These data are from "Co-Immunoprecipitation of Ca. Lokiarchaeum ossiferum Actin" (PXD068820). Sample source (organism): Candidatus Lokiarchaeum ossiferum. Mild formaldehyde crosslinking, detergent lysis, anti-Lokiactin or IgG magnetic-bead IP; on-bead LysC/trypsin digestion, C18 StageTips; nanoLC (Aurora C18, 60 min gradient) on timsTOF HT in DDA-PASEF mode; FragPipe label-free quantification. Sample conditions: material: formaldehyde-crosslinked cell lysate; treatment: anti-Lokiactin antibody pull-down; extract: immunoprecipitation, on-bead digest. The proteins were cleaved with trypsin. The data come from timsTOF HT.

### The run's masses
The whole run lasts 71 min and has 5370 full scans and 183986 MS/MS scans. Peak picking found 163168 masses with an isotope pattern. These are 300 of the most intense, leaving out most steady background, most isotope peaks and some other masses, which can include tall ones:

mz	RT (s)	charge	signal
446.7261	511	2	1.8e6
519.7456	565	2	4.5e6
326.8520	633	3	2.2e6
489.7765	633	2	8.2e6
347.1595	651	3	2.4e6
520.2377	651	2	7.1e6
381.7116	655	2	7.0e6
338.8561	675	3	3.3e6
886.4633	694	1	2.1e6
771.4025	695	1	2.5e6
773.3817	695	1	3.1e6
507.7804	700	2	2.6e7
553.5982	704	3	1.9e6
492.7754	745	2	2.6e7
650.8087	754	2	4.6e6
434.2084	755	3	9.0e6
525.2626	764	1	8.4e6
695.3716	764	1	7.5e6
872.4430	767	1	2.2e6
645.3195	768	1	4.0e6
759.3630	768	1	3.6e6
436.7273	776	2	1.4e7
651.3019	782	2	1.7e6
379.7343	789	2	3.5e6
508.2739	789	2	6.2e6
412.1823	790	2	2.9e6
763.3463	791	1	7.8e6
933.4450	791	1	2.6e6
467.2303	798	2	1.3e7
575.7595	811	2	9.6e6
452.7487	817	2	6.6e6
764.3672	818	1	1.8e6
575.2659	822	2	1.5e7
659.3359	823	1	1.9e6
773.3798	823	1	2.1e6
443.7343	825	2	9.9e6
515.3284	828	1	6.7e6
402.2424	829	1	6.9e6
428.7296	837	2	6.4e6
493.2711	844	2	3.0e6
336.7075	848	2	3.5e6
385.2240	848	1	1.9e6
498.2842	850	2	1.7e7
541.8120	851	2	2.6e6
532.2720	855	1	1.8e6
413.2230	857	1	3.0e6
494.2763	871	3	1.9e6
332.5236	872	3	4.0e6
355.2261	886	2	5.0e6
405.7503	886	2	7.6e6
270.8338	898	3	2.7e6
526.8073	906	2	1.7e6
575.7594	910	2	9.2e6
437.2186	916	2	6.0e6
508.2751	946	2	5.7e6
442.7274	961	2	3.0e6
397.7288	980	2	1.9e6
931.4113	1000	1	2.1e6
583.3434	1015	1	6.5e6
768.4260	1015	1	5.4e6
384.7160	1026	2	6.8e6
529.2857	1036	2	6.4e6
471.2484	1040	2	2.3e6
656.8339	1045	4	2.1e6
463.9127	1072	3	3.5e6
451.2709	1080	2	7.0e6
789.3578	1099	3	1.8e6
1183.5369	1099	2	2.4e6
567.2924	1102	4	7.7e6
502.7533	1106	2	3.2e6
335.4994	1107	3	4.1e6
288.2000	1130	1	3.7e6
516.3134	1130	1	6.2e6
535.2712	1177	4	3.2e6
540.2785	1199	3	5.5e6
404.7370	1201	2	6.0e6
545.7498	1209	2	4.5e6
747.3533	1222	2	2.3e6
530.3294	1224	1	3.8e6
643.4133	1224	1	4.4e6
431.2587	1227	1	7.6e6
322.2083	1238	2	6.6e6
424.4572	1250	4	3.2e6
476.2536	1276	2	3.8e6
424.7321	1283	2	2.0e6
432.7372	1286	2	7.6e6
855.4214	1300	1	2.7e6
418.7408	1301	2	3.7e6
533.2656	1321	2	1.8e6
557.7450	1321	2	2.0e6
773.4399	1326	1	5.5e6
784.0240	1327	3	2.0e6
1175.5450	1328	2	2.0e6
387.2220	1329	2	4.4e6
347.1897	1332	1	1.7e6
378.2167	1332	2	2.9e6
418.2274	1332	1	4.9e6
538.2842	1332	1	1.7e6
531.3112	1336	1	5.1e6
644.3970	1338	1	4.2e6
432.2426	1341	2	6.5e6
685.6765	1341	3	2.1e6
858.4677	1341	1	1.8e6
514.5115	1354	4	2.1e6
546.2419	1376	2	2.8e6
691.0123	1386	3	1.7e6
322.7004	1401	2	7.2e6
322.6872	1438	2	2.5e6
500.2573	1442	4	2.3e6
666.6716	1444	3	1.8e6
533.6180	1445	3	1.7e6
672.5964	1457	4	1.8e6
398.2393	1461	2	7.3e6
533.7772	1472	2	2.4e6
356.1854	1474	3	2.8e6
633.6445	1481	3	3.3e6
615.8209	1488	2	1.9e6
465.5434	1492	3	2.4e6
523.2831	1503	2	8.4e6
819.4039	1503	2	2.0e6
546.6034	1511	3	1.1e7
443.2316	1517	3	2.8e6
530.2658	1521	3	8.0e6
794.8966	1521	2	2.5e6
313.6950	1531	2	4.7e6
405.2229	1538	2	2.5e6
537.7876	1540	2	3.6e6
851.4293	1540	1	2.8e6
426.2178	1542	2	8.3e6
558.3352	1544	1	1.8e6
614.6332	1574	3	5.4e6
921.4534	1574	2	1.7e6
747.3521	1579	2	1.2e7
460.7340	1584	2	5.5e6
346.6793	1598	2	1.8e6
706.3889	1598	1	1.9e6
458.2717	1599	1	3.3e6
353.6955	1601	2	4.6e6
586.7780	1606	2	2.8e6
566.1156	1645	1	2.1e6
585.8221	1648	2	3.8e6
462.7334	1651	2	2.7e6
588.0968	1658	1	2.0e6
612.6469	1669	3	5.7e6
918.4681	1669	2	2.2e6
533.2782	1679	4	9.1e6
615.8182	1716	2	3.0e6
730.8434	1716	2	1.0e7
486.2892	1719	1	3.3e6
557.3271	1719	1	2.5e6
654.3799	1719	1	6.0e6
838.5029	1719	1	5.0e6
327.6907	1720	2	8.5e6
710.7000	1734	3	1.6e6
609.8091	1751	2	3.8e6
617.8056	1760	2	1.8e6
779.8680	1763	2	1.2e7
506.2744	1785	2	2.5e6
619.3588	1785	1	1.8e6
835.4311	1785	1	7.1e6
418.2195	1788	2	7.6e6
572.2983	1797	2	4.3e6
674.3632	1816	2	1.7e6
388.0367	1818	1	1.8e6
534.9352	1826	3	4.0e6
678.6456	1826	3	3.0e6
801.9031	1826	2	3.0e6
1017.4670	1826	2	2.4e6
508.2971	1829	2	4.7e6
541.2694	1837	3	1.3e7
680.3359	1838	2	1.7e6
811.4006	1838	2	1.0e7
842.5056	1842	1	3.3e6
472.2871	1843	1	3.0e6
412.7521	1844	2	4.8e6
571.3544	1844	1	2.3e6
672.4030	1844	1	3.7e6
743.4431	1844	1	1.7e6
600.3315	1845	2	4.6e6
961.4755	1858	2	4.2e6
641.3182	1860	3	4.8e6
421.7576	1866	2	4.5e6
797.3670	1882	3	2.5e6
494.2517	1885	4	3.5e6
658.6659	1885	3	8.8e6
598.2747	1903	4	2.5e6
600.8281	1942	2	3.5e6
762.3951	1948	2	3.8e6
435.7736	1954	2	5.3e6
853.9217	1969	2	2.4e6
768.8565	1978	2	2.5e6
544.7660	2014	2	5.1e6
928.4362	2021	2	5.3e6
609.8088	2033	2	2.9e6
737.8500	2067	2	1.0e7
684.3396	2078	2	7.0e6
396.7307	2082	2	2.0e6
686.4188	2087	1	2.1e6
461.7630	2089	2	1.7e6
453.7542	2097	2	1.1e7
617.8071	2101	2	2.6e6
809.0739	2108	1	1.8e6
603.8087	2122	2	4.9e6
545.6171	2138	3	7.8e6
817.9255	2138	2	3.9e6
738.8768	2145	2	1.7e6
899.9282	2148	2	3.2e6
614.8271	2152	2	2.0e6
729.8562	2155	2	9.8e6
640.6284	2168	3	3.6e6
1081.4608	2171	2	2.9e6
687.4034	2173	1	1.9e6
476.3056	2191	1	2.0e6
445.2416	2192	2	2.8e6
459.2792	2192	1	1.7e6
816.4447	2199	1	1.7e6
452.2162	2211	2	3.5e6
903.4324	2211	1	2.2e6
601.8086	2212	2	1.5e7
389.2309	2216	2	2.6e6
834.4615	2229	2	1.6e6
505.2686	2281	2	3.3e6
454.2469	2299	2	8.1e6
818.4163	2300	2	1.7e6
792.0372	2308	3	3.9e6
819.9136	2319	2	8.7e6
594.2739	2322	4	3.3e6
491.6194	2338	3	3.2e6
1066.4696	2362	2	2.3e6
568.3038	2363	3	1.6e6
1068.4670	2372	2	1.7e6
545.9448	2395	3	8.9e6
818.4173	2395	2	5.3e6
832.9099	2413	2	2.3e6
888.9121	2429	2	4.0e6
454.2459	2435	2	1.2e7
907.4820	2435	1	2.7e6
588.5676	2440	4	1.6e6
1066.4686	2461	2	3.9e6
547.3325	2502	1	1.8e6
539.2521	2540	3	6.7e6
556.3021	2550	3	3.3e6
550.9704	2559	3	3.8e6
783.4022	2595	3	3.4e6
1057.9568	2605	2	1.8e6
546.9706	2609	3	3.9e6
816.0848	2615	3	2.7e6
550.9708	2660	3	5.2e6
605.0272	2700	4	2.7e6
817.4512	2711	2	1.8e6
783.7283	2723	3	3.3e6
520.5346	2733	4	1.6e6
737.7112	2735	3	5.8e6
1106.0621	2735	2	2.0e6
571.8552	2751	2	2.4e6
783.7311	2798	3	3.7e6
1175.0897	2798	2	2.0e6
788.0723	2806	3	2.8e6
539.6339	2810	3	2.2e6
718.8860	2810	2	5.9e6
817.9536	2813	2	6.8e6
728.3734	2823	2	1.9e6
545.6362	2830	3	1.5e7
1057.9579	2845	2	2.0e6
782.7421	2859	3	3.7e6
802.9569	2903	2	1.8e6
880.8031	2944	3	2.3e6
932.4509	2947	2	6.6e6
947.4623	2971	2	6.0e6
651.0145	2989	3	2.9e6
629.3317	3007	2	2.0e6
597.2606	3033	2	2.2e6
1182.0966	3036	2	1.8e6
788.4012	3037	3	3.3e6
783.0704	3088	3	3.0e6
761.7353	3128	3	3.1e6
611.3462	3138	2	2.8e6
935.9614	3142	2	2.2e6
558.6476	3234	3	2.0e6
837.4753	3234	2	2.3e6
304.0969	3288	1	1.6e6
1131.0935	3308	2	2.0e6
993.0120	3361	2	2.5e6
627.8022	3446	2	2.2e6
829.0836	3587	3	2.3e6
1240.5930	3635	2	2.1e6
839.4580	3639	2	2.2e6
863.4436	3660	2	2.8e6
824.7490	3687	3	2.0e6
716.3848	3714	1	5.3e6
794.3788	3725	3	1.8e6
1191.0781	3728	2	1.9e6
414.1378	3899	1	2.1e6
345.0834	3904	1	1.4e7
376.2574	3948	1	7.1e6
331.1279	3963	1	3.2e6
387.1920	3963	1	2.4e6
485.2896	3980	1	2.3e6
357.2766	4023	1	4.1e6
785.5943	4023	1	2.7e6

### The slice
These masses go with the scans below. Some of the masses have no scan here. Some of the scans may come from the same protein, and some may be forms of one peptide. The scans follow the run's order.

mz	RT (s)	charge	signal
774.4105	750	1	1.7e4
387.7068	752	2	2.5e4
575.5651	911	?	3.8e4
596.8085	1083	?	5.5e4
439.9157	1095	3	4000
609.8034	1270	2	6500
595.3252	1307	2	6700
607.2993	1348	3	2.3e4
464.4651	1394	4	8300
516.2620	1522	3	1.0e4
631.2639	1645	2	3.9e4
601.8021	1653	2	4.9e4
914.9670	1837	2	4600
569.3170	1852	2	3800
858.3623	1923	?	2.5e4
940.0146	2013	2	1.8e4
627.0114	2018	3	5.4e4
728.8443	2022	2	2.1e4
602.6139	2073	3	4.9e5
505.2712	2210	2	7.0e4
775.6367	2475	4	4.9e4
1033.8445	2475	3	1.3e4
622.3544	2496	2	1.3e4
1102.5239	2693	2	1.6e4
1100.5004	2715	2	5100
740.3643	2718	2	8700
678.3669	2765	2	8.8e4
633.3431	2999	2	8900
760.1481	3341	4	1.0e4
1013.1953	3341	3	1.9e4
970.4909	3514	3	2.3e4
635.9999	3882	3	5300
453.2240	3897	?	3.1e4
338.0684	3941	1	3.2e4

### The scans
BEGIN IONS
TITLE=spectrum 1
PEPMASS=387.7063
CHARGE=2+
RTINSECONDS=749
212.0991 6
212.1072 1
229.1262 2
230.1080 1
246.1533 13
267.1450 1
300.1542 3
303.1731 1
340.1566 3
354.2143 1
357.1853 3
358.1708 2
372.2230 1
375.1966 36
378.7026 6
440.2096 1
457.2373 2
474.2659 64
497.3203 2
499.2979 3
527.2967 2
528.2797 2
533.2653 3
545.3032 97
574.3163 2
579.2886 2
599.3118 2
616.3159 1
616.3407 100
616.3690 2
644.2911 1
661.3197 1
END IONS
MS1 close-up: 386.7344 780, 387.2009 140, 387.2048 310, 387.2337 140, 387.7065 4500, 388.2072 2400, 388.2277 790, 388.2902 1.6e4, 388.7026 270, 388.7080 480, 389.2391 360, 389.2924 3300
Peptide candidates:
1. GTAAVEAR: confident, 99%
Interpreted peaks:
616.3407,y6
545.3032,y5
474.2659,y4
375.1966,y3
246.1533,y2
212.0991,b3-H2O
378.7026,parent-H2O++
357.1853,y3-H2O
300.1542,internal-AVE
229.1262,y2-NH3
599.3118,y6-NH3
457.2373,y4-NH3
528.2797,y5-NH3
358.1708,y3-NH3
527.2967,y5-H2O

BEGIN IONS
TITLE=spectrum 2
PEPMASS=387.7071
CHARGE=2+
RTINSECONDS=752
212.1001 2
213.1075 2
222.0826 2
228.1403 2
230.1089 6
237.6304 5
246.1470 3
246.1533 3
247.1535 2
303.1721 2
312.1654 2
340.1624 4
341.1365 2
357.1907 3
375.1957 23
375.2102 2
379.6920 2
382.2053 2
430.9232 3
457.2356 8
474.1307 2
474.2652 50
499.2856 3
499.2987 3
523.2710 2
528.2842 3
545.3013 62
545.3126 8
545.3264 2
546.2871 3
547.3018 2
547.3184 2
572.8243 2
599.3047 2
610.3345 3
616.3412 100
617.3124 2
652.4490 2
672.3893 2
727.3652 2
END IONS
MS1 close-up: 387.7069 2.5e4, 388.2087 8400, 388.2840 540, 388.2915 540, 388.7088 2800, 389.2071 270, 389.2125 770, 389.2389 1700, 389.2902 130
The same precursor as scan 1 and at about the same time. The peaks in common include scan 1's y2, y3, y4, y5 and y6.
Peptide candidates:
1. GTAAVEAR: confident, 99%
Interpreted peaks:
616.3412,y6
545.3013,y5
474.2652,y4
375.1957,y3
457.2356,y4-NH3
230.1089,b3
246.1533,y2
357.1907,y3-H2O
528.2842,y5-NH3
599.3047,y6-NH3
382.2053,b5-H2O
212.1001,b3-H2O

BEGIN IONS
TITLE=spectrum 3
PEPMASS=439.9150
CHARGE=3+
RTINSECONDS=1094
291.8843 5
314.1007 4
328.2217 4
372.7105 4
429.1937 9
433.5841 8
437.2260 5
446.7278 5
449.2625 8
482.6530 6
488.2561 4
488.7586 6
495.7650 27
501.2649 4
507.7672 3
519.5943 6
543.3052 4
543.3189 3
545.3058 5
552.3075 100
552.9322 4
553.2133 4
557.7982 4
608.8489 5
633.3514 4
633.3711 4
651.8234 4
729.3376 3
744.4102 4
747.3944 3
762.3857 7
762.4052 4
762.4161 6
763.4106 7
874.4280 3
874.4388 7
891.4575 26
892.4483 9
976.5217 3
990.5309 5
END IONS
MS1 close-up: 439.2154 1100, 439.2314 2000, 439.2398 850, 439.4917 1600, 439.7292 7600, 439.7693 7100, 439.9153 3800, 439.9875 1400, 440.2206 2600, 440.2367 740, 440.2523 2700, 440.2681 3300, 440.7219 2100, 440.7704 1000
Peptide candidates:
1. TIIVEESDRKK: confident, 99%
Interpreted peaks:
552.3075,y9++
495.7650,y8++
891.4575,y7
990.5309,y8
608.8489,y10++
437.2260,y7-H2O++
744.4102,y6-H2O
633.3711,y5
328.2217,b3
372.7105,y6-H2O++
762.4052,y6
543.3052,y9-H2O++
874.4280,y7-NH3

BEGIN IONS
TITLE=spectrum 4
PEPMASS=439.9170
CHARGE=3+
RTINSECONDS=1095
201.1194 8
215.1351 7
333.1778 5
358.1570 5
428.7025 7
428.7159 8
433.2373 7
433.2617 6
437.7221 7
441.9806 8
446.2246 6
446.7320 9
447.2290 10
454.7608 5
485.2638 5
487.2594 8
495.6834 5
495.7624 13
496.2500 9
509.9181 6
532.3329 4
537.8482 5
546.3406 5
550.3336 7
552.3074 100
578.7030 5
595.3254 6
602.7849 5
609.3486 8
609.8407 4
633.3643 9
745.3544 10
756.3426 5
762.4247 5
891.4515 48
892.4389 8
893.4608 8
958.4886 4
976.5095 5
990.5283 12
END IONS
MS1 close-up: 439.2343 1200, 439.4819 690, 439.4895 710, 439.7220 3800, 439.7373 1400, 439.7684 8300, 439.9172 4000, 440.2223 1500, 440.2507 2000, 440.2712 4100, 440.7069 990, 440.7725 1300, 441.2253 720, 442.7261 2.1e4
The same precursor as scan 3 and at about the same time. Shared peaks include that scan's y5, y7, y8, y8++ and y9++.
Peptide candidates:
1. TIIVEESDRKK: confident, 99%
Interpreted peaks:
552.3074,y9++
891.4515,y7
495.7624,y8++
990.5283,y8
633.3643,y5
487.2594,y8-NH3++
437.7221,y7-NH3++
215.1351,b2
446.2246,y7++
546.3406,y4
762.4247,y6

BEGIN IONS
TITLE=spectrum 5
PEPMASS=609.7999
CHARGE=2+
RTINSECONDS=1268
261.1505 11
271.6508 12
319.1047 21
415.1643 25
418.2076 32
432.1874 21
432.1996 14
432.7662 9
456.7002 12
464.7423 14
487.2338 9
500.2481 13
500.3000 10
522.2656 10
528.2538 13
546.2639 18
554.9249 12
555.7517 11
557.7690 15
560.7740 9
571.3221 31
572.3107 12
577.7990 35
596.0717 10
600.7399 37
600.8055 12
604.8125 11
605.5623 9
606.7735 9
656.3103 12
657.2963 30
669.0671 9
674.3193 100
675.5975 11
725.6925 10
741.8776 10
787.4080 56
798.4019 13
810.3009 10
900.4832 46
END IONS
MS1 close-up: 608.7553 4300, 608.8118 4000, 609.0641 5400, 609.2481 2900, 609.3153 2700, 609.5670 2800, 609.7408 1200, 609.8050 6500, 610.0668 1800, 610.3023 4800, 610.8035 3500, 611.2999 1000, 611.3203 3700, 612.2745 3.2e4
Peptide candidates:
1. NGM[Oxidation]LIQQGEGR: confident, 99%
Interpreted peaks:
674.3193,y6
787.4080,y7
900.4832,y8
577.7990,parent-CH4SO++
418.2076,y4
657.2963,y6-NH3
415.1643,b4-NH3
319.1047,b3
432.1874,b4
546.2639,y5
528.2538,b5-NH3
656.3103,b6-NH3

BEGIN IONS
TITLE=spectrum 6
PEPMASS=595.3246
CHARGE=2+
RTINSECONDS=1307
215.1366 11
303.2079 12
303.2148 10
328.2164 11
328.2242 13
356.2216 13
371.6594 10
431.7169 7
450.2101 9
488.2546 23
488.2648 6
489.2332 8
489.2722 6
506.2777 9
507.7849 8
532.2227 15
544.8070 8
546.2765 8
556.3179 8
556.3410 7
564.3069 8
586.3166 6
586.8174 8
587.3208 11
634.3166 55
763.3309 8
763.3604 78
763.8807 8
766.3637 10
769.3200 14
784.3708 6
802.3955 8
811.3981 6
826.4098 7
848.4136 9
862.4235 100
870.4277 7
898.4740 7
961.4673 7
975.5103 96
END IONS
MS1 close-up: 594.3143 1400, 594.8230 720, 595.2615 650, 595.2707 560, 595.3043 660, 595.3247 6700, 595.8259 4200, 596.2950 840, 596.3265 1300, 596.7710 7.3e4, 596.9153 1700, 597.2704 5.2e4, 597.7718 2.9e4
Relative to scan 3, this peptide measures about 128.09 Da lighter. The peaks in common include that scan's b3. Shifted by that mass, divided by the ion's charge: that scan's y6 to 634.3166 (y5 here), y7 to 763.3604 (y6 here), y8 to 862.4235 (y7 here), y8++ to 431.7169 (y7++ here), y9++ to 488.2546 (y8++ here).
Peptide candidates:
1. TIIVEESDRK: confident, 99%
Interpreted peaks:
862.4235,y7
975.5103,y8
763.3604,y6
634.3166,y5
488.2546,y8++
328.2242,b3
587.3208,parent-NH3++ isotope
215.1366,b2
303.2148,y2
586.8174,parent-NH3++
544.8070,y9++
556.3410,b5
431.7169,y7++
586.3166,parent-H2O++

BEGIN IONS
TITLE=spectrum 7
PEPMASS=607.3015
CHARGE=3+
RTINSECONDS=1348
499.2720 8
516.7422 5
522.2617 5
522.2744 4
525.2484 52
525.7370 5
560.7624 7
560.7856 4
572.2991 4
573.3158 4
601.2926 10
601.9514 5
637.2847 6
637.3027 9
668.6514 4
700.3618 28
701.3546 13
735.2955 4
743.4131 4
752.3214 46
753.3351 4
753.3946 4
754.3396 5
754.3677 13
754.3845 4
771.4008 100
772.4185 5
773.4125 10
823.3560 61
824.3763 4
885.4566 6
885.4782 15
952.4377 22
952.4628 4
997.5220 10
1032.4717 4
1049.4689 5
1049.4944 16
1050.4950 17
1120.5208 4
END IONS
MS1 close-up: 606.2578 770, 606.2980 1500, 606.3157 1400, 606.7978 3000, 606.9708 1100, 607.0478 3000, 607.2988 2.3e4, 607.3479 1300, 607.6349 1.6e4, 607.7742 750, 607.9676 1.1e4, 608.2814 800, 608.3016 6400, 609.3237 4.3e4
Peptide candidates: unidentified

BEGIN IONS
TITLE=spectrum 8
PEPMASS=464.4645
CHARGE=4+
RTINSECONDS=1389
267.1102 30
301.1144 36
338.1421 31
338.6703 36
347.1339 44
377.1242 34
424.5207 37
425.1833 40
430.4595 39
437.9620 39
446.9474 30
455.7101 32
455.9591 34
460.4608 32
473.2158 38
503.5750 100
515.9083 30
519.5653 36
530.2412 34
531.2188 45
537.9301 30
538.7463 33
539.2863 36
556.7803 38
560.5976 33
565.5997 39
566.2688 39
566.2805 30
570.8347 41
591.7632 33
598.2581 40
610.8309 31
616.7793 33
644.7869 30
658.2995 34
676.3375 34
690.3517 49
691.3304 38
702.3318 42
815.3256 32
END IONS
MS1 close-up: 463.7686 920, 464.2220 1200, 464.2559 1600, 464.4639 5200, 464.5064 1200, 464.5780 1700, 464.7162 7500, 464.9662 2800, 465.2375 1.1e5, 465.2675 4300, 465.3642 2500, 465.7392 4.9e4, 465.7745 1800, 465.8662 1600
Peptide candidates: unknown

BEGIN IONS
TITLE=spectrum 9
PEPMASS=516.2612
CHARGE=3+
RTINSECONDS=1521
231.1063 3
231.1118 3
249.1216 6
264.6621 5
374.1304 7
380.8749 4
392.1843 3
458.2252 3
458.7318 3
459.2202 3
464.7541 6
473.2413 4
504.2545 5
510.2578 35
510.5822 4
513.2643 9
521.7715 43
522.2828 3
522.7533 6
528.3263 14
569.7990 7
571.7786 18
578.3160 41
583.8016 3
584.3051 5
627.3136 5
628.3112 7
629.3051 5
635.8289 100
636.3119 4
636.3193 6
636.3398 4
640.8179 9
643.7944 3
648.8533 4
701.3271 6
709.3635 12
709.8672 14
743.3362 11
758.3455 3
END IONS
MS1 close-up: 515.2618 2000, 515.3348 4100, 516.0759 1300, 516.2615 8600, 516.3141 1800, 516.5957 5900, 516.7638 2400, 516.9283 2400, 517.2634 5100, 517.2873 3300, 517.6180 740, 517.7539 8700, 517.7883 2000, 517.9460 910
Peptide candidates:
1. EFDIDRAGDQRPK: probable, 90%
Interpreted peaks:
635.8289,y11++
521.7715,y9++
578.3160,y10++
510.2578,parent-H2O+++
528.3263,y4
709.8672,y12++ isotope
709.3635,y12++
513.2643,y9-NH3++
569.7990,y10-NH3++
249.1216,a2
627.3136,y11-NH3++
510.5822,parent-NH3+++
473.2413,y12+++
643.7944,b11-NH3++
758.3455,b6-H2O

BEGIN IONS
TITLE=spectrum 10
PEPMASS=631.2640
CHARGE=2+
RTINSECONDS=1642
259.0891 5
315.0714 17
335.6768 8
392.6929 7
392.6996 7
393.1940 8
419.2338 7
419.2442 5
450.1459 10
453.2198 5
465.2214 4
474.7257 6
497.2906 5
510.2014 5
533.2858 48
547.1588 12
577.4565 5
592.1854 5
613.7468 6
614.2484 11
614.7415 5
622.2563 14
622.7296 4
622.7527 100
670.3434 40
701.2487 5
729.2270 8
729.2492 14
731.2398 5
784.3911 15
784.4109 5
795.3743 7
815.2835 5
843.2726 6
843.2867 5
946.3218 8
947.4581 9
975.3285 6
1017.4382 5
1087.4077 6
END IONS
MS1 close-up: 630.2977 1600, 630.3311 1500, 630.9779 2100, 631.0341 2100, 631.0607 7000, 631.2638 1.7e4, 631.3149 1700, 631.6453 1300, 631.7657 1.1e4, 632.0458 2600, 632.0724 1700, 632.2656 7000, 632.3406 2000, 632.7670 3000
Peptide candidates:
1. C[Carbamidomethyl]GN[Ammonia-loss]YNHNMIR: likely, 75%
Interpreted peaks:
622.7527,parent-NH3++
533.2858,y4
670.3434,y5
315.0714,b3
784.3911,y6
622.2563,parent-H2O++
729.2492,b6
947.4581,y7
335.6768,y5++
392.6996,y6++
1087.4077,b9
701.2487,a6
592.1854,b5
419.2442,y3
843.2867,b7

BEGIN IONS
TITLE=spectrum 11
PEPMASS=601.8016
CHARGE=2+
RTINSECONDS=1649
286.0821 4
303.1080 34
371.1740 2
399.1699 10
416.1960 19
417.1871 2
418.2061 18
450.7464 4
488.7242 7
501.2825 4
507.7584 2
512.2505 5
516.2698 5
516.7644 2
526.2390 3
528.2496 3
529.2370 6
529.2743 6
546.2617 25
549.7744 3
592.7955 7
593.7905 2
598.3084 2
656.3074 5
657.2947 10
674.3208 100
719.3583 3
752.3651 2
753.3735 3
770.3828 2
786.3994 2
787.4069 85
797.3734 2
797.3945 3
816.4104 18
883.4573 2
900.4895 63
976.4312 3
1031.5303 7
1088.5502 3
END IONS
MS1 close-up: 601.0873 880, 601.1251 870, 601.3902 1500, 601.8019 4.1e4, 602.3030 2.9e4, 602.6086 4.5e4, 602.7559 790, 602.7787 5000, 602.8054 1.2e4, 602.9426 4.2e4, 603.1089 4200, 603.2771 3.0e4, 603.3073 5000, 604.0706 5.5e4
Against scan 5, this peptide measures about 16.00 Da lighter. Shared peaks include that scan's y4, y5, y6, y7 and y8. Shifted by that mass: that scan's b3 to 303.1080, b4 to 416.1960.
Peptide candidates:
1. NGMLIQQGEGR: confident, 99%
Interpreted peaks:
674.3208,y6
787.4069,y7
900.4895,y8
303.1080,b3
546.2617,y5
416.1960,b4
418.2061,y4
657.2947,y6-NH3
399.1699,b4-NH3
1031.5303,y9
592.7955,parent-H2O++
529.2743,b5
529.2370,y5-NH3
512.2505,b5-NH3
516.2698,y9++
656.3074,y6-H2O
501.2825,a5
286.0821,b3-NH3
450.7464,y8++
528.2496,y5-H2O
1088.5502,y10
507.7584,y9-NH3++
883.4573,y8-NH3
770.3828,y7-NH3

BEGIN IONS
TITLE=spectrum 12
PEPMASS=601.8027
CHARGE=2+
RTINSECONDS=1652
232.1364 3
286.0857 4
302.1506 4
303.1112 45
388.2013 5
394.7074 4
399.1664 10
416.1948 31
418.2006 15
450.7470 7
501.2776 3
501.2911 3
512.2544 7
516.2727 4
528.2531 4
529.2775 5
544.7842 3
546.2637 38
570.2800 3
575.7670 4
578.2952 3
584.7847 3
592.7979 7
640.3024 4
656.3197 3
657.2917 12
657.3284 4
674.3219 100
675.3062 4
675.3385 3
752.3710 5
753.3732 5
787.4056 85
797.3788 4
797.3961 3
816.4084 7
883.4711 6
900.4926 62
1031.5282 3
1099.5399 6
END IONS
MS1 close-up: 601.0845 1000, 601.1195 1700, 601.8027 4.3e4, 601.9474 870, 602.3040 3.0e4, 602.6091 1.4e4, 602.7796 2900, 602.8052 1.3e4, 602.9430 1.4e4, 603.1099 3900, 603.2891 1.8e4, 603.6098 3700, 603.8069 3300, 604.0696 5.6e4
Same precursor as scan 11 and at about the same time. Shared peaks include scan 11's y4, y5, y6, y7, y8, y8++, y9 and y9++.
Peptide candidates:
1. NGMLIQQGEGR: confident, 99%
Interpreted peaks:
674.3219,y6
787.4056,y7
900.4926,y8
303.1112,b3
546.2637,y5
416.1948,b4
418.2006,y4
657.2917,y6-NH3
399.1664,b4-NH3
592.7979,parent-H2O++
450.7470,y8++
512.2544,b5-NH3
883.4711,y8-NH3
388.2013,a4
529.2775,b5
302.1506,internal-GML
657.3284,b6
286.0857,b3-NH3
528.2531,y5-H2O
516.2727,y9++
640.3024,b6-NH3
544.7842,y10++
1031.5282,y9
656.3197,y6-H2O
232.1364,y2

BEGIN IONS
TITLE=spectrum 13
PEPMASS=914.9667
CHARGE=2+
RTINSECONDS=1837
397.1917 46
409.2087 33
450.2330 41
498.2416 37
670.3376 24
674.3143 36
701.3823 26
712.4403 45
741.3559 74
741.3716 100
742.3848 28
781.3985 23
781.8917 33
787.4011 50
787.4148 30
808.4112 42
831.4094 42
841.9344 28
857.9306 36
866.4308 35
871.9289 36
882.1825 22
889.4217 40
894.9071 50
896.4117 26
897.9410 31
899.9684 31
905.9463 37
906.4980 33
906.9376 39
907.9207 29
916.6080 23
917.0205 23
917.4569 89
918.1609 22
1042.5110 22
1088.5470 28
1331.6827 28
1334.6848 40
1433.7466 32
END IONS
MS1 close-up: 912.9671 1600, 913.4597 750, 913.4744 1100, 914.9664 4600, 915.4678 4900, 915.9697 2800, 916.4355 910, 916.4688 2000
Relative to scan 12, this peptide measures about 626.33 Da heavier. Shared peaks include scan 12's y6 and y7. Shifted by that mass: scan 12's b4 to 1042.5110 (b10 here).
Peptide candidates:
1. APVETKN[Deamidated]GMLIQQGEGR: likely, 70%
Interpreted peaks:
741.3716,b7
787.4011,y7
905.9463,parent-H2O++
674.3143,y6
1331.6827,y12
1088.5470,y10
670.3376,internal-PVETKN[Deamidated]
781.3985,y14++
1042.5110,b10

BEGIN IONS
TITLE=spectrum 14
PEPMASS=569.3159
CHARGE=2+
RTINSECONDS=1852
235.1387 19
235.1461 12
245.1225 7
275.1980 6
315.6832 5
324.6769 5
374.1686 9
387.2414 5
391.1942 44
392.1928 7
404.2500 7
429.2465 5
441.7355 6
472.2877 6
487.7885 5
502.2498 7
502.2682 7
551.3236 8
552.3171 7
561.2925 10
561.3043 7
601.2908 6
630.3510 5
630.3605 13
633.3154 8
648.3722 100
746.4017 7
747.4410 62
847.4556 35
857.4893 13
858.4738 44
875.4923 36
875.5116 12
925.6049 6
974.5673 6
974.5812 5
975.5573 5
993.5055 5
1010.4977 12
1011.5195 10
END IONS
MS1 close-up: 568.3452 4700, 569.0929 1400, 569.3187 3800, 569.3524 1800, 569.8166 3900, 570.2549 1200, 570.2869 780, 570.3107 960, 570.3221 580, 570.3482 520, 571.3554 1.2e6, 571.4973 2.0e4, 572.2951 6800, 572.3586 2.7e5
Peptide candidates:
1. YVQVPFEKK: confident, 99%
Interpreted peaks:
648.3722,y5
747.4410,y6
391.1942,b3
858.4738,y7-NH3
875.4923,y7
857.4893,y7-H2O
630.3605,y5-H2O
235.1461,a2
374.1686,b3-NH3
551.3236,y4
502.2682,internal-PFEK
404.2500,y3
974.5673,y8
429.2465,y7-H2O++
487.7885,y8++
315.6832,y5-H2O++

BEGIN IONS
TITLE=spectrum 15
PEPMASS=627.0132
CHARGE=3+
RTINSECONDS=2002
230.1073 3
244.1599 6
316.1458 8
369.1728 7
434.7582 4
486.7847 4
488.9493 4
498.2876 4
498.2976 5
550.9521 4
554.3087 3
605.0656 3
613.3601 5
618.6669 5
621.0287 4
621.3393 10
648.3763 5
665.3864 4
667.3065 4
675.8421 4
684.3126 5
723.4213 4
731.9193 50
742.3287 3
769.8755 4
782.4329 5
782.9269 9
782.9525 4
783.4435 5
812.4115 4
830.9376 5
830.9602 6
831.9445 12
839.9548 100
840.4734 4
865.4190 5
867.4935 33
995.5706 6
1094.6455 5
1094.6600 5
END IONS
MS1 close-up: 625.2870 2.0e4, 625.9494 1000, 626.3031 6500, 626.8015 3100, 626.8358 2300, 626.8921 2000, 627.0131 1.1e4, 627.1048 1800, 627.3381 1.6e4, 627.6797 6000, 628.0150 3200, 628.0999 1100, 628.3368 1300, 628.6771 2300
Peptide candidates:
1. SIDTPAAEVKPPVQTTPK: probable, 90%
Interpreted peaks:
839.9548,y16++
731.9193,y14++
867.4935,y8
621.3393,parent-NH3+++
316.1458,b3
995.5706,y9
498.2976,y9++
1094.6600,y10
782.4329,y15++
830.9376,y16-H2O++

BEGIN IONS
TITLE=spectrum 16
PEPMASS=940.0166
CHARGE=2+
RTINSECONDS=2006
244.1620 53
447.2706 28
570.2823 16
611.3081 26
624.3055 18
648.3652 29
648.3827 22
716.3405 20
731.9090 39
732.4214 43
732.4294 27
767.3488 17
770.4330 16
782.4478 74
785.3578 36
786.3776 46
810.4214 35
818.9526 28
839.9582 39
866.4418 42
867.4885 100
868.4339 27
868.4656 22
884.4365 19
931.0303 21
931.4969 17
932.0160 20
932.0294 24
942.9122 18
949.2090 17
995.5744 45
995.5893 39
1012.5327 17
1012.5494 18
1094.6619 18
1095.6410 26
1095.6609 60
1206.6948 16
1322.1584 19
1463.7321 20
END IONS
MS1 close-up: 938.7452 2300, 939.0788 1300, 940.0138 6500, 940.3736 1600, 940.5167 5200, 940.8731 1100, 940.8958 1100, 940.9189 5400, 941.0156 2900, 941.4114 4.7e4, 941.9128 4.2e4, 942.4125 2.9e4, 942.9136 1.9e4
The same neutral mass as scan 15, at another charge and at about the same time. Recurring here: scan 15's y8, y9, y10, y14++, y15++ and y16++.
Peptide candidates:
1. SIDTPAAEVKPPVQTTPK: probable, 90%
Interpreted peaks:
867.4885,y8
782.4478,y15++
244.1620,y2
866.4418,b9-H2O
731.9090,y14++
995.5893,y9
839.9582,y16++
785.3578,b8
884.4365,b9
1094.6619,y10
767.3488,b8-H2O
931.4969,parent-NH3++
1012.5327,b10
770.4330,y7
1206.6948,y11-NH3

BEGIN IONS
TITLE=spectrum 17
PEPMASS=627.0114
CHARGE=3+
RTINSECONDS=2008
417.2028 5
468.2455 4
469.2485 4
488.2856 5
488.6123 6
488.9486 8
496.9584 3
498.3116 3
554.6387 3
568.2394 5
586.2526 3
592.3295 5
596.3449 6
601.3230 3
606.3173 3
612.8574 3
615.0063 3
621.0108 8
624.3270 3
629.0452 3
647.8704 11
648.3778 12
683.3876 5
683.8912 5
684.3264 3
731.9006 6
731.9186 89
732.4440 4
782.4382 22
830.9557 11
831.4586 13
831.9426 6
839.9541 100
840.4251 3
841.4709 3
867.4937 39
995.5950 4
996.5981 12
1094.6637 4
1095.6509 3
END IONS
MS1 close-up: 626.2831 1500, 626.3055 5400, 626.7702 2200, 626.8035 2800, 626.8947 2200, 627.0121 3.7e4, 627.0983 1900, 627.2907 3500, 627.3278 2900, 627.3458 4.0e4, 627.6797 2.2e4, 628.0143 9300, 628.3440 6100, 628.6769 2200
Same precursor as scan 15 and at about the same time. The peaks in common include that scan's y8, y10, y14++, y15++ and y16++.
Peptide candidates:
1. SIDTPAAEVKPPVQTTPK: probable, 90%
Interpreted peaks:
839.9541,y16++
731.9186,y14++
867.4937,y8
782.4382,y15++
831.4586,y16-H2O++ isotope
648.3778,y12++ isotope
830.9557,y16-H2O++
647.8704,y12++
621.0108,parent-H2O+++
596.3449,internal-PAAEVK
683.8912,y13++ isotope
683.3876,y13++
417.2028,b4
468.2455,internal-PAAEV
1094.6637,y10
995.5950,y9

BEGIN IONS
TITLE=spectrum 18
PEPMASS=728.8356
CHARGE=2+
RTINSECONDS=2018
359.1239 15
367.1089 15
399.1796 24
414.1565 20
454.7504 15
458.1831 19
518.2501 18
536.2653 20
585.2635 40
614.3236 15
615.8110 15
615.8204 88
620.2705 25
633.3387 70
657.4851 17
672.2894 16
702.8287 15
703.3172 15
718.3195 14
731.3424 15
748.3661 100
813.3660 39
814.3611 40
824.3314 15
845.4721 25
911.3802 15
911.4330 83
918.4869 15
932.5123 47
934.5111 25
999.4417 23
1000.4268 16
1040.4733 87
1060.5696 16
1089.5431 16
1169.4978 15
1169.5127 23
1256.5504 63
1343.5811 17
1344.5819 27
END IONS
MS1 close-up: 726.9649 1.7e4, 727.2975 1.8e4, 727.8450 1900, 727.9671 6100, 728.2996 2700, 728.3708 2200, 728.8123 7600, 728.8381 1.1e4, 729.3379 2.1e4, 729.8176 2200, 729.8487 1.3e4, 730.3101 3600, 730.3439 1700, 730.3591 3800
Peptide candidates:
1. ISSEEYN[Deamidated]GINAMK: confident, 99%
Interpreted peaks:
748.3661,y7
1040.4733,y9
911.4330,y8
633.3387,y6
1256.5504,y11
585.2635,y10++
1344.5819,y12 isotope
620.2705,y11-NH3++
1169.5127,y10
1343.5811,y12
672.2894,y12++
824.3314,b7
731.3424,y7-NH3

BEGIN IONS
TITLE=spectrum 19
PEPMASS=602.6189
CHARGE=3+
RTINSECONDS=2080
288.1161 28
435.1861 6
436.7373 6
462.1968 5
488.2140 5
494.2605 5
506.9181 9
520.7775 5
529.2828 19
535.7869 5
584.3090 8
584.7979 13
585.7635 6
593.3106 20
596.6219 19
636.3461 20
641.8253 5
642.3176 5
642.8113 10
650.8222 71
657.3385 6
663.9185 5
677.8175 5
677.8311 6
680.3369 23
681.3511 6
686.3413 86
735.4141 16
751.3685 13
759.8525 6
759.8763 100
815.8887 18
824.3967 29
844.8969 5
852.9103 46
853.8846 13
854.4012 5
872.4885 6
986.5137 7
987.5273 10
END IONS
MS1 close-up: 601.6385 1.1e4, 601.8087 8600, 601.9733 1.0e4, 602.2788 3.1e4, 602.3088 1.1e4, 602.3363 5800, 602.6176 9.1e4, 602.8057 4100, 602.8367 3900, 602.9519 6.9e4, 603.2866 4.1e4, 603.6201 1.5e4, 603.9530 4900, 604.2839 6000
Peptide candidates:
1. TGEFADQANHVNALYR: confident, 99%
Interpreted peaks:
759.8763,y13++
686.3413,y12++
650.8222,y11++
852.9103,y15++
824.3967,y14++
288.1161,b3
593.3106,y10++
636.3461,y5
596.6219,parent-H2O+++
529.2828,y9++
815.8887,y14-NH3++
735.4141,y6
751.3685,y13-NH3++
584.7979,y10-NH3++
506.9181,y13+++
986.5137,y8
585.7635,b11++
435.1861,b4
436.7373,y7++
677.8311,y12-NH3++
462.1968,internal-FADQ
488.2140,b5-H2O
642.3176,y11-NH3++
641.8253,y11-H2O++

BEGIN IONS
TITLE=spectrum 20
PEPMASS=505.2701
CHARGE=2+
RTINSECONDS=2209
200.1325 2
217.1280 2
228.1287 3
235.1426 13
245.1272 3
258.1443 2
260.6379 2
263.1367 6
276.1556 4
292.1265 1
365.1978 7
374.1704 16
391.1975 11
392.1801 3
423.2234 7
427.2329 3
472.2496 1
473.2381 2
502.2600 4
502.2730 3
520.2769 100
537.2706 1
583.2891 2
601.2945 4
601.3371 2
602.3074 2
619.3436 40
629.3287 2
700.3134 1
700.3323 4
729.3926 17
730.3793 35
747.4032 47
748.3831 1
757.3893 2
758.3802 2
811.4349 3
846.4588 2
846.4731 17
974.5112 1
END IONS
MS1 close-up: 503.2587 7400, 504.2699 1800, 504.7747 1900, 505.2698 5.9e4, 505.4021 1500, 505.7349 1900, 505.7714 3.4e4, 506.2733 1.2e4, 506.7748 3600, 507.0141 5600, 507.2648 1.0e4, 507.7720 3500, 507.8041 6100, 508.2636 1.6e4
Compared with scan 14, the neutral mass is about 128.09 Da lighter. Recurring here: that scan's b3. Moved by the same mass: scan 14's y3 to 276.1556 (y2 here), y4 to 423.2234 (y3 here), y5 to 520.2769 (y4 here), y6 to 619.3436 (y5 here), y7 to 747.4032 (y6 here).
Peptide candidates:
1. YVQVPFEK: confident, 99%
Interpreted peaks:
520.2769,y4
747.4032,y6
619.3436,y5
730.3793,y6-NH3
846.4731,y7
729.3926,y6-H2O
374.1704,b3-NH3
235.1426,a2
391.1975,b3
423.2234,y3
365.1978,y6-H2O++
263.1367,b2
276.1556,y2
245.1272,b2-H2O
601.3371,y5-H2O
473.2381,b4-NH3
258.1443,y2-H2O

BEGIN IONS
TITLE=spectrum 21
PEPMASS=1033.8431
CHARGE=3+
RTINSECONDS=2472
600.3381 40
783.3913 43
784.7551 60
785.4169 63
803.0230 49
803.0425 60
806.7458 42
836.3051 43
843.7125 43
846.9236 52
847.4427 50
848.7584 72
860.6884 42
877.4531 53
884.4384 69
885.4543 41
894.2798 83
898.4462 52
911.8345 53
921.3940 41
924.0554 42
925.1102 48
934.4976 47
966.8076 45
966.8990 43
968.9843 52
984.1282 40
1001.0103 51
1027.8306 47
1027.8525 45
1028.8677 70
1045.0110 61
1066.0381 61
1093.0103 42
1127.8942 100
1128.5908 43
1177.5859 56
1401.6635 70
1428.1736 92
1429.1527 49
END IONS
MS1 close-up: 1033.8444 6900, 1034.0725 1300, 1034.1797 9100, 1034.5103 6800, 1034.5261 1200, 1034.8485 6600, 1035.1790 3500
Peptide candidates:
1. GKLPTQDRETVDLNAEVFDNQEPAGEVK: possible, 60%
Interpreted peaks:
884.4384,b16++
1177.5859,b21-NH3++
1027.8525,parent-H2O+++
600.3381,y6

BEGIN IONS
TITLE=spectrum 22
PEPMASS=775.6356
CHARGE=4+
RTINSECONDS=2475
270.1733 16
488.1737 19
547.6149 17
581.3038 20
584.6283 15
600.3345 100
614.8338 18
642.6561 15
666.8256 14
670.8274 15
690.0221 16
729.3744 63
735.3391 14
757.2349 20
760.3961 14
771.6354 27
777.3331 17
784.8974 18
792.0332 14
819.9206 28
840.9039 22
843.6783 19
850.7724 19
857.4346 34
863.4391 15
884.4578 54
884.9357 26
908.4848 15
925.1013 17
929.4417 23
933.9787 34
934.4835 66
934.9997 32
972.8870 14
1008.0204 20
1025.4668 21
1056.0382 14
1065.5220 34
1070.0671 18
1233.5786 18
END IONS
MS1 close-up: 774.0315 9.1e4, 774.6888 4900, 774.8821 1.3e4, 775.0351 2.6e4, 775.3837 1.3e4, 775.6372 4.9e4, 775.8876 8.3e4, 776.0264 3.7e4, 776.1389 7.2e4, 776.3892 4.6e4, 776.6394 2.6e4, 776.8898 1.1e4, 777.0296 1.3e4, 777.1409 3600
Peptide candidates:
1. GKLPTQDRETVDLNAEVFDNQEPAGEVK: possible, 60%
Interpreted peaks:
600.3345,y6
934.4835,b17++ isotope
729.3744,y7
884.4578,b16++
933.9787,b17++
857.4346,y8
819.9206,b15++
929.4417,y17-NH3++
1233.5786,y11
1056.0382,b19-H2O++
666.8256,y12++

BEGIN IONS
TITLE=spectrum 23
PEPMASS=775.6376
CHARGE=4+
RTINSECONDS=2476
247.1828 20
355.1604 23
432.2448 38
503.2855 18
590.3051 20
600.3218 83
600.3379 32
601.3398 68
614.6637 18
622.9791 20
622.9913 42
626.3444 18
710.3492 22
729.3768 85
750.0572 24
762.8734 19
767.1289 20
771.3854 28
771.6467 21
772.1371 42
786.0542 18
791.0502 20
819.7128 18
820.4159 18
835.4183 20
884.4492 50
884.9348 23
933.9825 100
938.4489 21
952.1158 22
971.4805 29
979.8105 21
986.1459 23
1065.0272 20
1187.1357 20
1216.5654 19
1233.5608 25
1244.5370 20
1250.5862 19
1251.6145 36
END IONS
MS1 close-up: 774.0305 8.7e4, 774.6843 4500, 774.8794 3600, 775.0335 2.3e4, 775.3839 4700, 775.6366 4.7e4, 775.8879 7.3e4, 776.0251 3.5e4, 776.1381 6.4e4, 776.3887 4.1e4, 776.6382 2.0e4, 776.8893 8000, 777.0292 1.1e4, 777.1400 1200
Peptide candidates:
1. GKLPTQDRETVDLNAEVFDNQEPAGEVK: probable, 90%
Interpreted peaks:
933.9825,b17++
729.3768,y7
884.4492,b16++
622.9913,b17+++
432.2448,y4
600.3379,y6
971.4805,y9
771.3854,parent-NH3++++
1233.5608,y11
355.1604,internal-QEP
952.1158,b26+++
710.3492,b19+++
791.0502,b21+++
1065.0272,b19++
1250.5862,b22++
1216.5654,y11-NH3
503.2855,y5

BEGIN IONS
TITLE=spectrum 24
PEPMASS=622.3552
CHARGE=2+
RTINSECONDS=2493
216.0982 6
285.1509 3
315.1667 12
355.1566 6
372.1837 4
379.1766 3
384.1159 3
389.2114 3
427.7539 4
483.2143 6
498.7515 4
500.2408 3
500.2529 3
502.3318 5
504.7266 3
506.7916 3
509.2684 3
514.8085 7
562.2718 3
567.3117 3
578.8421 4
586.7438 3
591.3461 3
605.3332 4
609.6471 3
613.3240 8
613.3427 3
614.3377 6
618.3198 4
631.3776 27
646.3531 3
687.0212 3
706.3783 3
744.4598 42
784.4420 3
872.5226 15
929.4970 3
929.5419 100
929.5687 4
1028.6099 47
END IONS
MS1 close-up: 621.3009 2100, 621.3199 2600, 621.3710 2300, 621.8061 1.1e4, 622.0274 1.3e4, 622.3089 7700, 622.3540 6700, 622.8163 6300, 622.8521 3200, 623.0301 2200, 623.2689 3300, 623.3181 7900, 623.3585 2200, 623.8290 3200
Peptide candidates:
1. SQVGQIETIIR: confident, 99%
Interpreted peaks:
929.5419,y8
1028.6099,y9
744.4598,y6
631.3776,y5
872.5226,y7
315.1667,b3
613.3240,b6
514.8085,y9++
216.0982,b2
355.1566,b4-NH3
483.2143,b5-NH3
502.3318,y4
372.1837,b4
578.8421,y10++
427.7539,y7-H2O++
500.2408,b5
613.3427,parent-H2O++

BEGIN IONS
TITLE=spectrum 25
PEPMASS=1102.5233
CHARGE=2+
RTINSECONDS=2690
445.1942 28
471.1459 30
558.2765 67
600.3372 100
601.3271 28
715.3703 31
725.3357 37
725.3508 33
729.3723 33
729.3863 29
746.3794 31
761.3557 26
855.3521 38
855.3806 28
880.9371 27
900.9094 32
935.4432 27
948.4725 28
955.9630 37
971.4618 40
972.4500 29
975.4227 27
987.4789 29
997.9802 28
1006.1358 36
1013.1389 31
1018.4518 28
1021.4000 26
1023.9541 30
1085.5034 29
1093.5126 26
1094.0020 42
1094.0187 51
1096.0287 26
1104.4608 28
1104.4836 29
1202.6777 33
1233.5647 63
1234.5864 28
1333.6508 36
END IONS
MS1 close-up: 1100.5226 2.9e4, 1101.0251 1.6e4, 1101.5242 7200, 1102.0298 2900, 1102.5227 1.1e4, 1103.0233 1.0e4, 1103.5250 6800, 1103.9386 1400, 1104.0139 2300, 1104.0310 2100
Peptide candidates:
1. ETVDLNAEVFDNQEPAGEVK: probable, 90%
Interpreted peaks:
600.3372,y6
558.2765,b5
1233.5647,b11
1094.0187,parent-H2O++ isotope
1094.0020,parent-NH3++
971.4618,b9
725.3508,b7-H2O
729.3723,y7
987.4789,y18++
855.3806,b8-NH3
445.1942,b4
1093.5126,parent-H2O++

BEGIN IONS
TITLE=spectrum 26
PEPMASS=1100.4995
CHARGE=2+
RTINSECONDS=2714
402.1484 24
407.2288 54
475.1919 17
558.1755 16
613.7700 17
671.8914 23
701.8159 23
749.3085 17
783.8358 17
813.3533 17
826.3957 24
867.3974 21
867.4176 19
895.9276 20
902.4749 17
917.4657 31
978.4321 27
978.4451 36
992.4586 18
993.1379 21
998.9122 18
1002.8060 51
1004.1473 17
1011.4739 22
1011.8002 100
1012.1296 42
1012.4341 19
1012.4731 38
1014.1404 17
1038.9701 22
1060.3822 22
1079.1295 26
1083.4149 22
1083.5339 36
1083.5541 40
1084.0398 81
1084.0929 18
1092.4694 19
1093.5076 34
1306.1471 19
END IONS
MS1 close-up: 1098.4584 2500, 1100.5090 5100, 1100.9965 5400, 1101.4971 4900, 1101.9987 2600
Peptide candidates:
1. TC[Carbamidomethyl]NVDFQLNSENELEPYK: possible, 60%
Interpreted peaks:
407.2288,y3
978.4321,b8
1092.4694,b9
475.1919,b4

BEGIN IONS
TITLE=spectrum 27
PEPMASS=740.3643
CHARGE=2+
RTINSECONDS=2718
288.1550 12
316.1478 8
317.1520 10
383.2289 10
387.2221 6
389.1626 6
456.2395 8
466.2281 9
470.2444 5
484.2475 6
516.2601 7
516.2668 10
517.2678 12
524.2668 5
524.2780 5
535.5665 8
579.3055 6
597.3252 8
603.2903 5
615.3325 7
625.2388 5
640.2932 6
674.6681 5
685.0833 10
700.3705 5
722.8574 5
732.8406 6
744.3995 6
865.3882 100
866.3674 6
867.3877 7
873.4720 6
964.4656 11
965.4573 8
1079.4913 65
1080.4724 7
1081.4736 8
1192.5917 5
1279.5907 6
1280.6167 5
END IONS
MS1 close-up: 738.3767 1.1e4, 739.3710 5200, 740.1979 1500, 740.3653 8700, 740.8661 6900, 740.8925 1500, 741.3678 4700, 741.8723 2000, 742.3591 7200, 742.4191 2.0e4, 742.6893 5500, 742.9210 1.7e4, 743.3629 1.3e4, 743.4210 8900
Peptide candidates:
1. SISIDVPEDTEFK: confident, 99%
Interpreted peaks:
865.3882,y7
1079.4913,y9
288.1550,b3
964.4656,y8
383.2289,b4-H2O
516.2668,b5
316.1478,internal-SID
597.3252,b6-H2O
615.3325,b6
1279.5907,y11
1192.5917,y10
524.2668,y4

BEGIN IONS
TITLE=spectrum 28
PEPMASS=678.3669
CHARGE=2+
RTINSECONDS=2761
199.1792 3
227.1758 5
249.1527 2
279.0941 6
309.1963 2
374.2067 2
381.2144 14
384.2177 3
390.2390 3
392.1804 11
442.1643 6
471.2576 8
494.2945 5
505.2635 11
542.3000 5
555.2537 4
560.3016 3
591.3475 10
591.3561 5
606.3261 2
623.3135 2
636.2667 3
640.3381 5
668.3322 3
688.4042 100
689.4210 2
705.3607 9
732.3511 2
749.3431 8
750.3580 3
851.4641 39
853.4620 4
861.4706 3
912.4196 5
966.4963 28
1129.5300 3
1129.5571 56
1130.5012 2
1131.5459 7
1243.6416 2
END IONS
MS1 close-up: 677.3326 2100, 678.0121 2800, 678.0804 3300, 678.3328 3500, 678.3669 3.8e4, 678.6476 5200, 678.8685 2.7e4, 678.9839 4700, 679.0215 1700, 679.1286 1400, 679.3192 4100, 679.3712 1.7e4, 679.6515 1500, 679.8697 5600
Peptide candidates:
1. LIYDYPPIYAK: confident, 99%
Interpreted peaks:
688.4042,y6
1129.5571,y9
851.4641,y7
966.4963,y8
381.2144,y3
392.1804,internal-IYD
505.2635,b4
591.3475,y5
471.2576,internal-YPPI
442.1643,internal-YDY
494.2945,y4
542.3000,internal-PPIYA
640.3381,a5
227.1758,b2
199.1792,a2
668.3322,b5
390.2390,b3
374.2067,internal-PIY

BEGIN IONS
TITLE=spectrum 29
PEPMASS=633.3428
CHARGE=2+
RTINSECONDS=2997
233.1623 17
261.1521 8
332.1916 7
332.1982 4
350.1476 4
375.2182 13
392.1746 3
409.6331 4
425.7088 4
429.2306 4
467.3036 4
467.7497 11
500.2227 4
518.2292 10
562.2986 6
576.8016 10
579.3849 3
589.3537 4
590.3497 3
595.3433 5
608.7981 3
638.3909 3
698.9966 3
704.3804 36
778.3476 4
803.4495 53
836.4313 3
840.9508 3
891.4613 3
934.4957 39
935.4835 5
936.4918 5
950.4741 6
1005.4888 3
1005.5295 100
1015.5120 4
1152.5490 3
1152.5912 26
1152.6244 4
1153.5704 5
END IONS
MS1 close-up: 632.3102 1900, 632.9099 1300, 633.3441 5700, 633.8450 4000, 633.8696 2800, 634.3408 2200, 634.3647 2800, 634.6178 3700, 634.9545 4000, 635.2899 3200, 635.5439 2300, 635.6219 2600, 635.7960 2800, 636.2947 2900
Peptide candidates:
1. IFAMVDTIVEK: confident, 99%
Interpreted peaks:
1005.5295,y9
803.4495,y7
934.4957,y8
704.3804,y6
1152.5912,y10
233.1623,a2
375.2182,y3
467.7497,y8++
576.8016,y10++
562.2986,b5
429.2306,internal-VDTI
589.3537,y5
332.1982,b3
891.4613,b8

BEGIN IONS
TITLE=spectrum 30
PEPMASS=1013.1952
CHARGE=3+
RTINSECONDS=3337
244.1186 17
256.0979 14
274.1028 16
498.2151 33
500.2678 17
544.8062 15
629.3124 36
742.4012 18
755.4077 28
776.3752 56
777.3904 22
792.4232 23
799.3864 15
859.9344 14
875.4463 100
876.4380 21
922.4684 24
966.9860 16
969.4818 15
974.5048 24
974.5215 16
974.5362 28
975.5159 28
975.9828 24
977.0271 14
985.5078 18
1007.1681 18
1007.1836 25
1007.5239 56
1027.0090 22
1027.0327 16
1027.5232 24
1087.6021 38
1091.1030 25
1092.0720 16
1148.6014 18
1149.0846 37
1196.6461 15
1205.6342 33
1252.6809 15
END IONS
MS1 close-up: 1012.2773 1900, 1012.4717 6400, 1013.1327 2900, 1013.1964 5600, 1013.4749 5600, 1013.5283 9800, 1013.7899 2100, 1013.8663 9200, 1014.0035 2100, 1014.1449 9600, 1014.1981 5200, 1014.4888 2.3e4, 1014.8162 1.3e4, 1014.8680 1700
Peptide candidates:
1. EGSLELIDKPIFTTGDAYLVVNEEEKK: probable, 90%
Interpreted peaks:
875.4463,y7
776.3752,y6
1007.5239,parent-NH3+++
1087.6021,y9
629.3124,b6
498.2151,b5-H2O
1007.1836,parent-H2O+++
975.9828,b18++
792.4232,b15-H2O++
1148.6014,y20++
742.4012,b7
985.5078,b9
1027.0327,y18++
974.5215,y8
966.9860,b18-H2O++
274.1028,b3
1252.6809,y22-H2O++
969.4818,y17-H2O++

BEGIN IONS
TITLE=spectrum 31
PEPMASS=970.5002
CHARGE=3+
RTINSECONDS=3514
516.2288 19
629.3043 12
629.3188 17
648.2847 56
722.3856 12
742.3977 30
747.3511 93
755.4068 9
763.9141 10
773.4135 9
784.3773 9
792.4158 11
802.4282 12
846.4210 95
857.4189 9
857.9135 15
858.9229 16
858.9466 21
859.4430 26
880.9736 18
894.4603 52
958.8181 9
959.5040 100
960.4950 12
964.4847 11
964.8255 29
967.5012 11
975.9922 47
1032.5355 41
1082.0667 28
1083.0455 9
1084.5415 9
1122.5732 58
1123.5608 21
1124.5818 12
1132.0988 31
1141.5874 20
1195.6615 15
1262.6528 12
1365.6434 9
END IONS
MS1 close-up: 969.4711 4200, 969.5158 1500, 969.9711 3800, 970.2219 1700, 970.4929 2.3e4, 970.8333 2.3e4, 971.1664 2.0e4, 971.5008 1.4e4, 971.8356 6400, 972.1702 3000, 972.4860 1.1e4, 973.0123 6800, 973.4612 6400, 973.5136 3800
Relative to scan 30, this peptide measures about 128.09 Da lighter. Recurring here: scan 30's b6, b7 and b18++. Moved by the same mass: that scan's b9 to 857.4189 (b8 here), y6 to 648.2847 (y5 here), y7 to 747.3511 (y6 here), y8 to 846.4210 (y7 here), y9 to 959.5040 (y8 here).
Peptide candidates:
1. EGSLELIDKPIFTTGDAYLVVNEEEK: confident, 99%
Interpreted peaks:
959.5040,y8
846.4210,y7
747.3511,y6
1122.5732,y9
648.2847,y5
894.4603,b17++
975.9922,b18++
1032.5355,b19++
1132.0988,y20-H2O++
742.3977,b7
964.8255,parent-NH3+++
1082.0667,b20++
859.4430,b16++ isotope
858.9466,b16++
516.2288,b5
629.3188,b6
857.9135,y15++
1195.6615,b11
722.3856,b13++
964.4847,parent-H2O+++
792.4158,b15-H2O++
967.5012,b9-H2O
763.9141,b14-H2O++
784.3773,y14++
857.4189,b8
1084.5415,y19++
1365.6434,y12

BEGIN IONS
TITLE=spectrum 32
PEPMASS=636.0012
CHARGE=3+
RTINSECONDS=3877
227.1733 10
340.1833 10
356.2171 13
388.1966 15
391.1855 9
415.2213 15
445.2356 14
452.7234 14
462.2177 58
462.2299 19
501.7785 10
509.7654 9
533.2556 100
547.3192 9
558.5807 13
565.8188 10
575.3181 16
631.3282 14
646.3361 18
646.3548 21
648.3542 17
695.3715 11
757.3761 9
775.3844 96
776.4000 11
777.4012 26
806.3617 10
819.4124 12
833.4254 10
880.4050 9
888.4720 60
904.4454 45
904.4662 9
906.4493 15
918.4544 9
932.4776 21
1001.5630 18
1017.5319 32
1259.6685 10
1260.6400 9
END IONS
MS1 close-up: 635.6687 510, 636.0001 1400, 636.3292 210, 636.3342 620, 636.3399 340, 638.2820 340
Peptide candidates:
1. FKEIGN[Deamidated]AKIEAEASIER: unlikely, 30%
Interpreted peaks:
775.3844,y7
904.4454,y8
1017.5319,y9
575.3181,b5
388.1966,y7++
452.7234,y8++
445.2356,b8++
501.7785,b9++
547.3192,a5
757.3761,y7-H2O

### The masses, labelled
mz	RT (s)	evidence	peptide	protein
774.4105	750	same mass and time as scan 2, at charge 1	GTAAVEAR	Gelsolin-like domain-containing protein (A0ABY6HY72)
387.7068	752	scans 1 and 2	GTAAVEAR	Gelsolin-like domain-containing protein (A0ABY6HY72)
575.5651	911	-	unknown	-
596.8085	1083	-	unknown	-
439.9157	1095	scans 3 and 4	TIIVEESDRKK	DNA-directed RNA polymerase M/15kDa subunit domain-containing protein (A0ABY6HL67)
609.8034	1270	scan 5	NGM[Oxidation]LIQQGEGR	Gelsolin-like domain-containing protein (A0ABY6HY72)
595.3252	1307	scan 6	TIIVEESDRK	DNA-directed RNA polymerase M/15kDa subunit domain-containing protein (A0ABY6HL67)
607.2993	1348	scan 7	unknown	-
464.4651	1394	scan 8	unknown	-
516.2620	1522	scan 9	EFDIDRAGDQRPK	Gelsolin-like domain-containing protein (A0ABY6HY72)
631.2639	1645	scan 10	C[Carbamidomethyl]GN[Ammonia-loss]YNHNMIR (uncertain)	Gelsolin-like domain-containing protein (A0ABY6HY72), if the peptide is right
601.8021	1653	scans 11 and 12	NGMLIQQGEGR	Gelsolin-like domain-containing protein (A0ABY6HY72)
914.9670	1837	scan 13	APVETKN[Deamidated]GMLIQQGEGR (uncertain)	Gelsolin-like domain-containing protein (A0ABY6HY72), if the peptide is right
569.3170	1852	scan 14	YVQVPFEKK	Gelsolin-like domain-containing protein (A0ABY6HY72)
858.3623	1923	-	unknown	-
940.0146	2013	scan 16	SIDTPAAEVKPPVQTTPK	Gelsolin-like domain-containing protein (A0ABY6HY72)
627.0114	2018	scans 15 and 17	SIDTPAAEVKPPVQTTPK	Gelsolin-like domain-containing protein (A0ABY6HY72)
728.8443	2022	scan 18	ISSEEYN[Deamidated]GINAMK	Gelsolin-like domain-containing protein (A0ABY6HY72)
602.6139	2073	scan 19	TGEFADQANHVNALYR	Gelsolin-like domain-containing protein (A0ABY6HY72)
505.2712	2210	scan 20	YVQVPFEK	Gelsolin-like domain-containing protein (A0ABY6HY72)
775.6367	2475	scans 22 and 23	GKLPTQDRETVDLNAEVFDNQEPAGEVK	Gelsolin-like domain-containing protein (A0ABY6HY72)
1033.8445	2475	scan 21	GKLPTQDRETVDLNAEVFDNQEPAGEVK (uncertain)	Gelsolin-like domain-containing protein (A0ABY6HY72), if the peptide is right
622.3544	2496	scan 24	SQVGQIETIIR	Uncharacterized protein (A0ABY6HK56)
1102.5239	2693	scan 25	ETVDLNAEVFDNQEPAGEVK	Gelsolin-like domain-containing protein (A0ABY6HY72)
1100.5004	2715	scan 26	TC[Carbamidomethyl]NVDFQLNSENELEPYK (uncertain)	DNA-directed RNA polymerase M/15kDa subunit domain-containing protein (A0ABY6HL67), if the peptide is right
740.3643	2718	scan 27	SISIDVPEDTEFK	Uncharacterized protein (A0ABY6HK56)
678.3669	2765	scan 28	LIYDYPPIYAK	Gelsolin-like domain-containing protein (A0ABY6HY72)
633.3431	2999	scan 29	IFAMVDTIVEK	Uncharacterized protein (A0ABY6HK56)
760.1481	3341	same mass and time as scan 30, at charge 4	EGSLELIDKPIFTTGDAYLVVNEEEKK	Gelsolin-like domain-containing protein (A0ABY6HY72)
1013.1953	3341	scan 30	EGSLELIDKPIFTTGDAYLVVNEEEKK	Gelsolin-like domain-containing protein (A0ABY6HY72)
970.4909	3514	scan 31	EGSLELIDKPIFTTGDAYLVVNEEEK	Gelsolin-like domain-containing protein (A0ABY6HY72)
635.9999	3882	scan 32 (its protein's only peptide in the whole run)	FKEIGN[Deamidated]AKIEAEASIER (only a guess)	Band 7 domain-containing protein (A0ABY6HSB4), if the peptide is right (rests on one peptide)
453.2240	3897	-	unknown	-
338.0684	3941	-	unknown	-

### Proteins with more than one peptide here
- Scans 1, 2, 5, 9, 11, 12, 14, 15, 16, 17, 18, 19, 20, 23, 25, 28, 30 and 31: 13 peptides of Gelsolin-like domain-containing protein (NEF87_004102, A0ABY6HY72). These scans cover residues 10-36, 51-58, 108-145, 183-195, 212-257, 264-274 and 297-307 of its 322 residues. Scans 10, 13, 21 and 22 may belong here too.
- Scans 3, 4 and 6: 2 peptides of DNA-directed RNA polymerase M/15kDa subunit domain-containing protein (NEF87_000343, A0ABY6HL67). These scans cover residues 83-93 of its 116 residues. Scan 26 may belong here too.
- Scans 24, 27 and 29: 3 peptides of Uncharacterized protein (NEF87_000185, A0ABY6HK56). These scans cover residues 107-119, 159-169 and 180-190 of its 359 residues.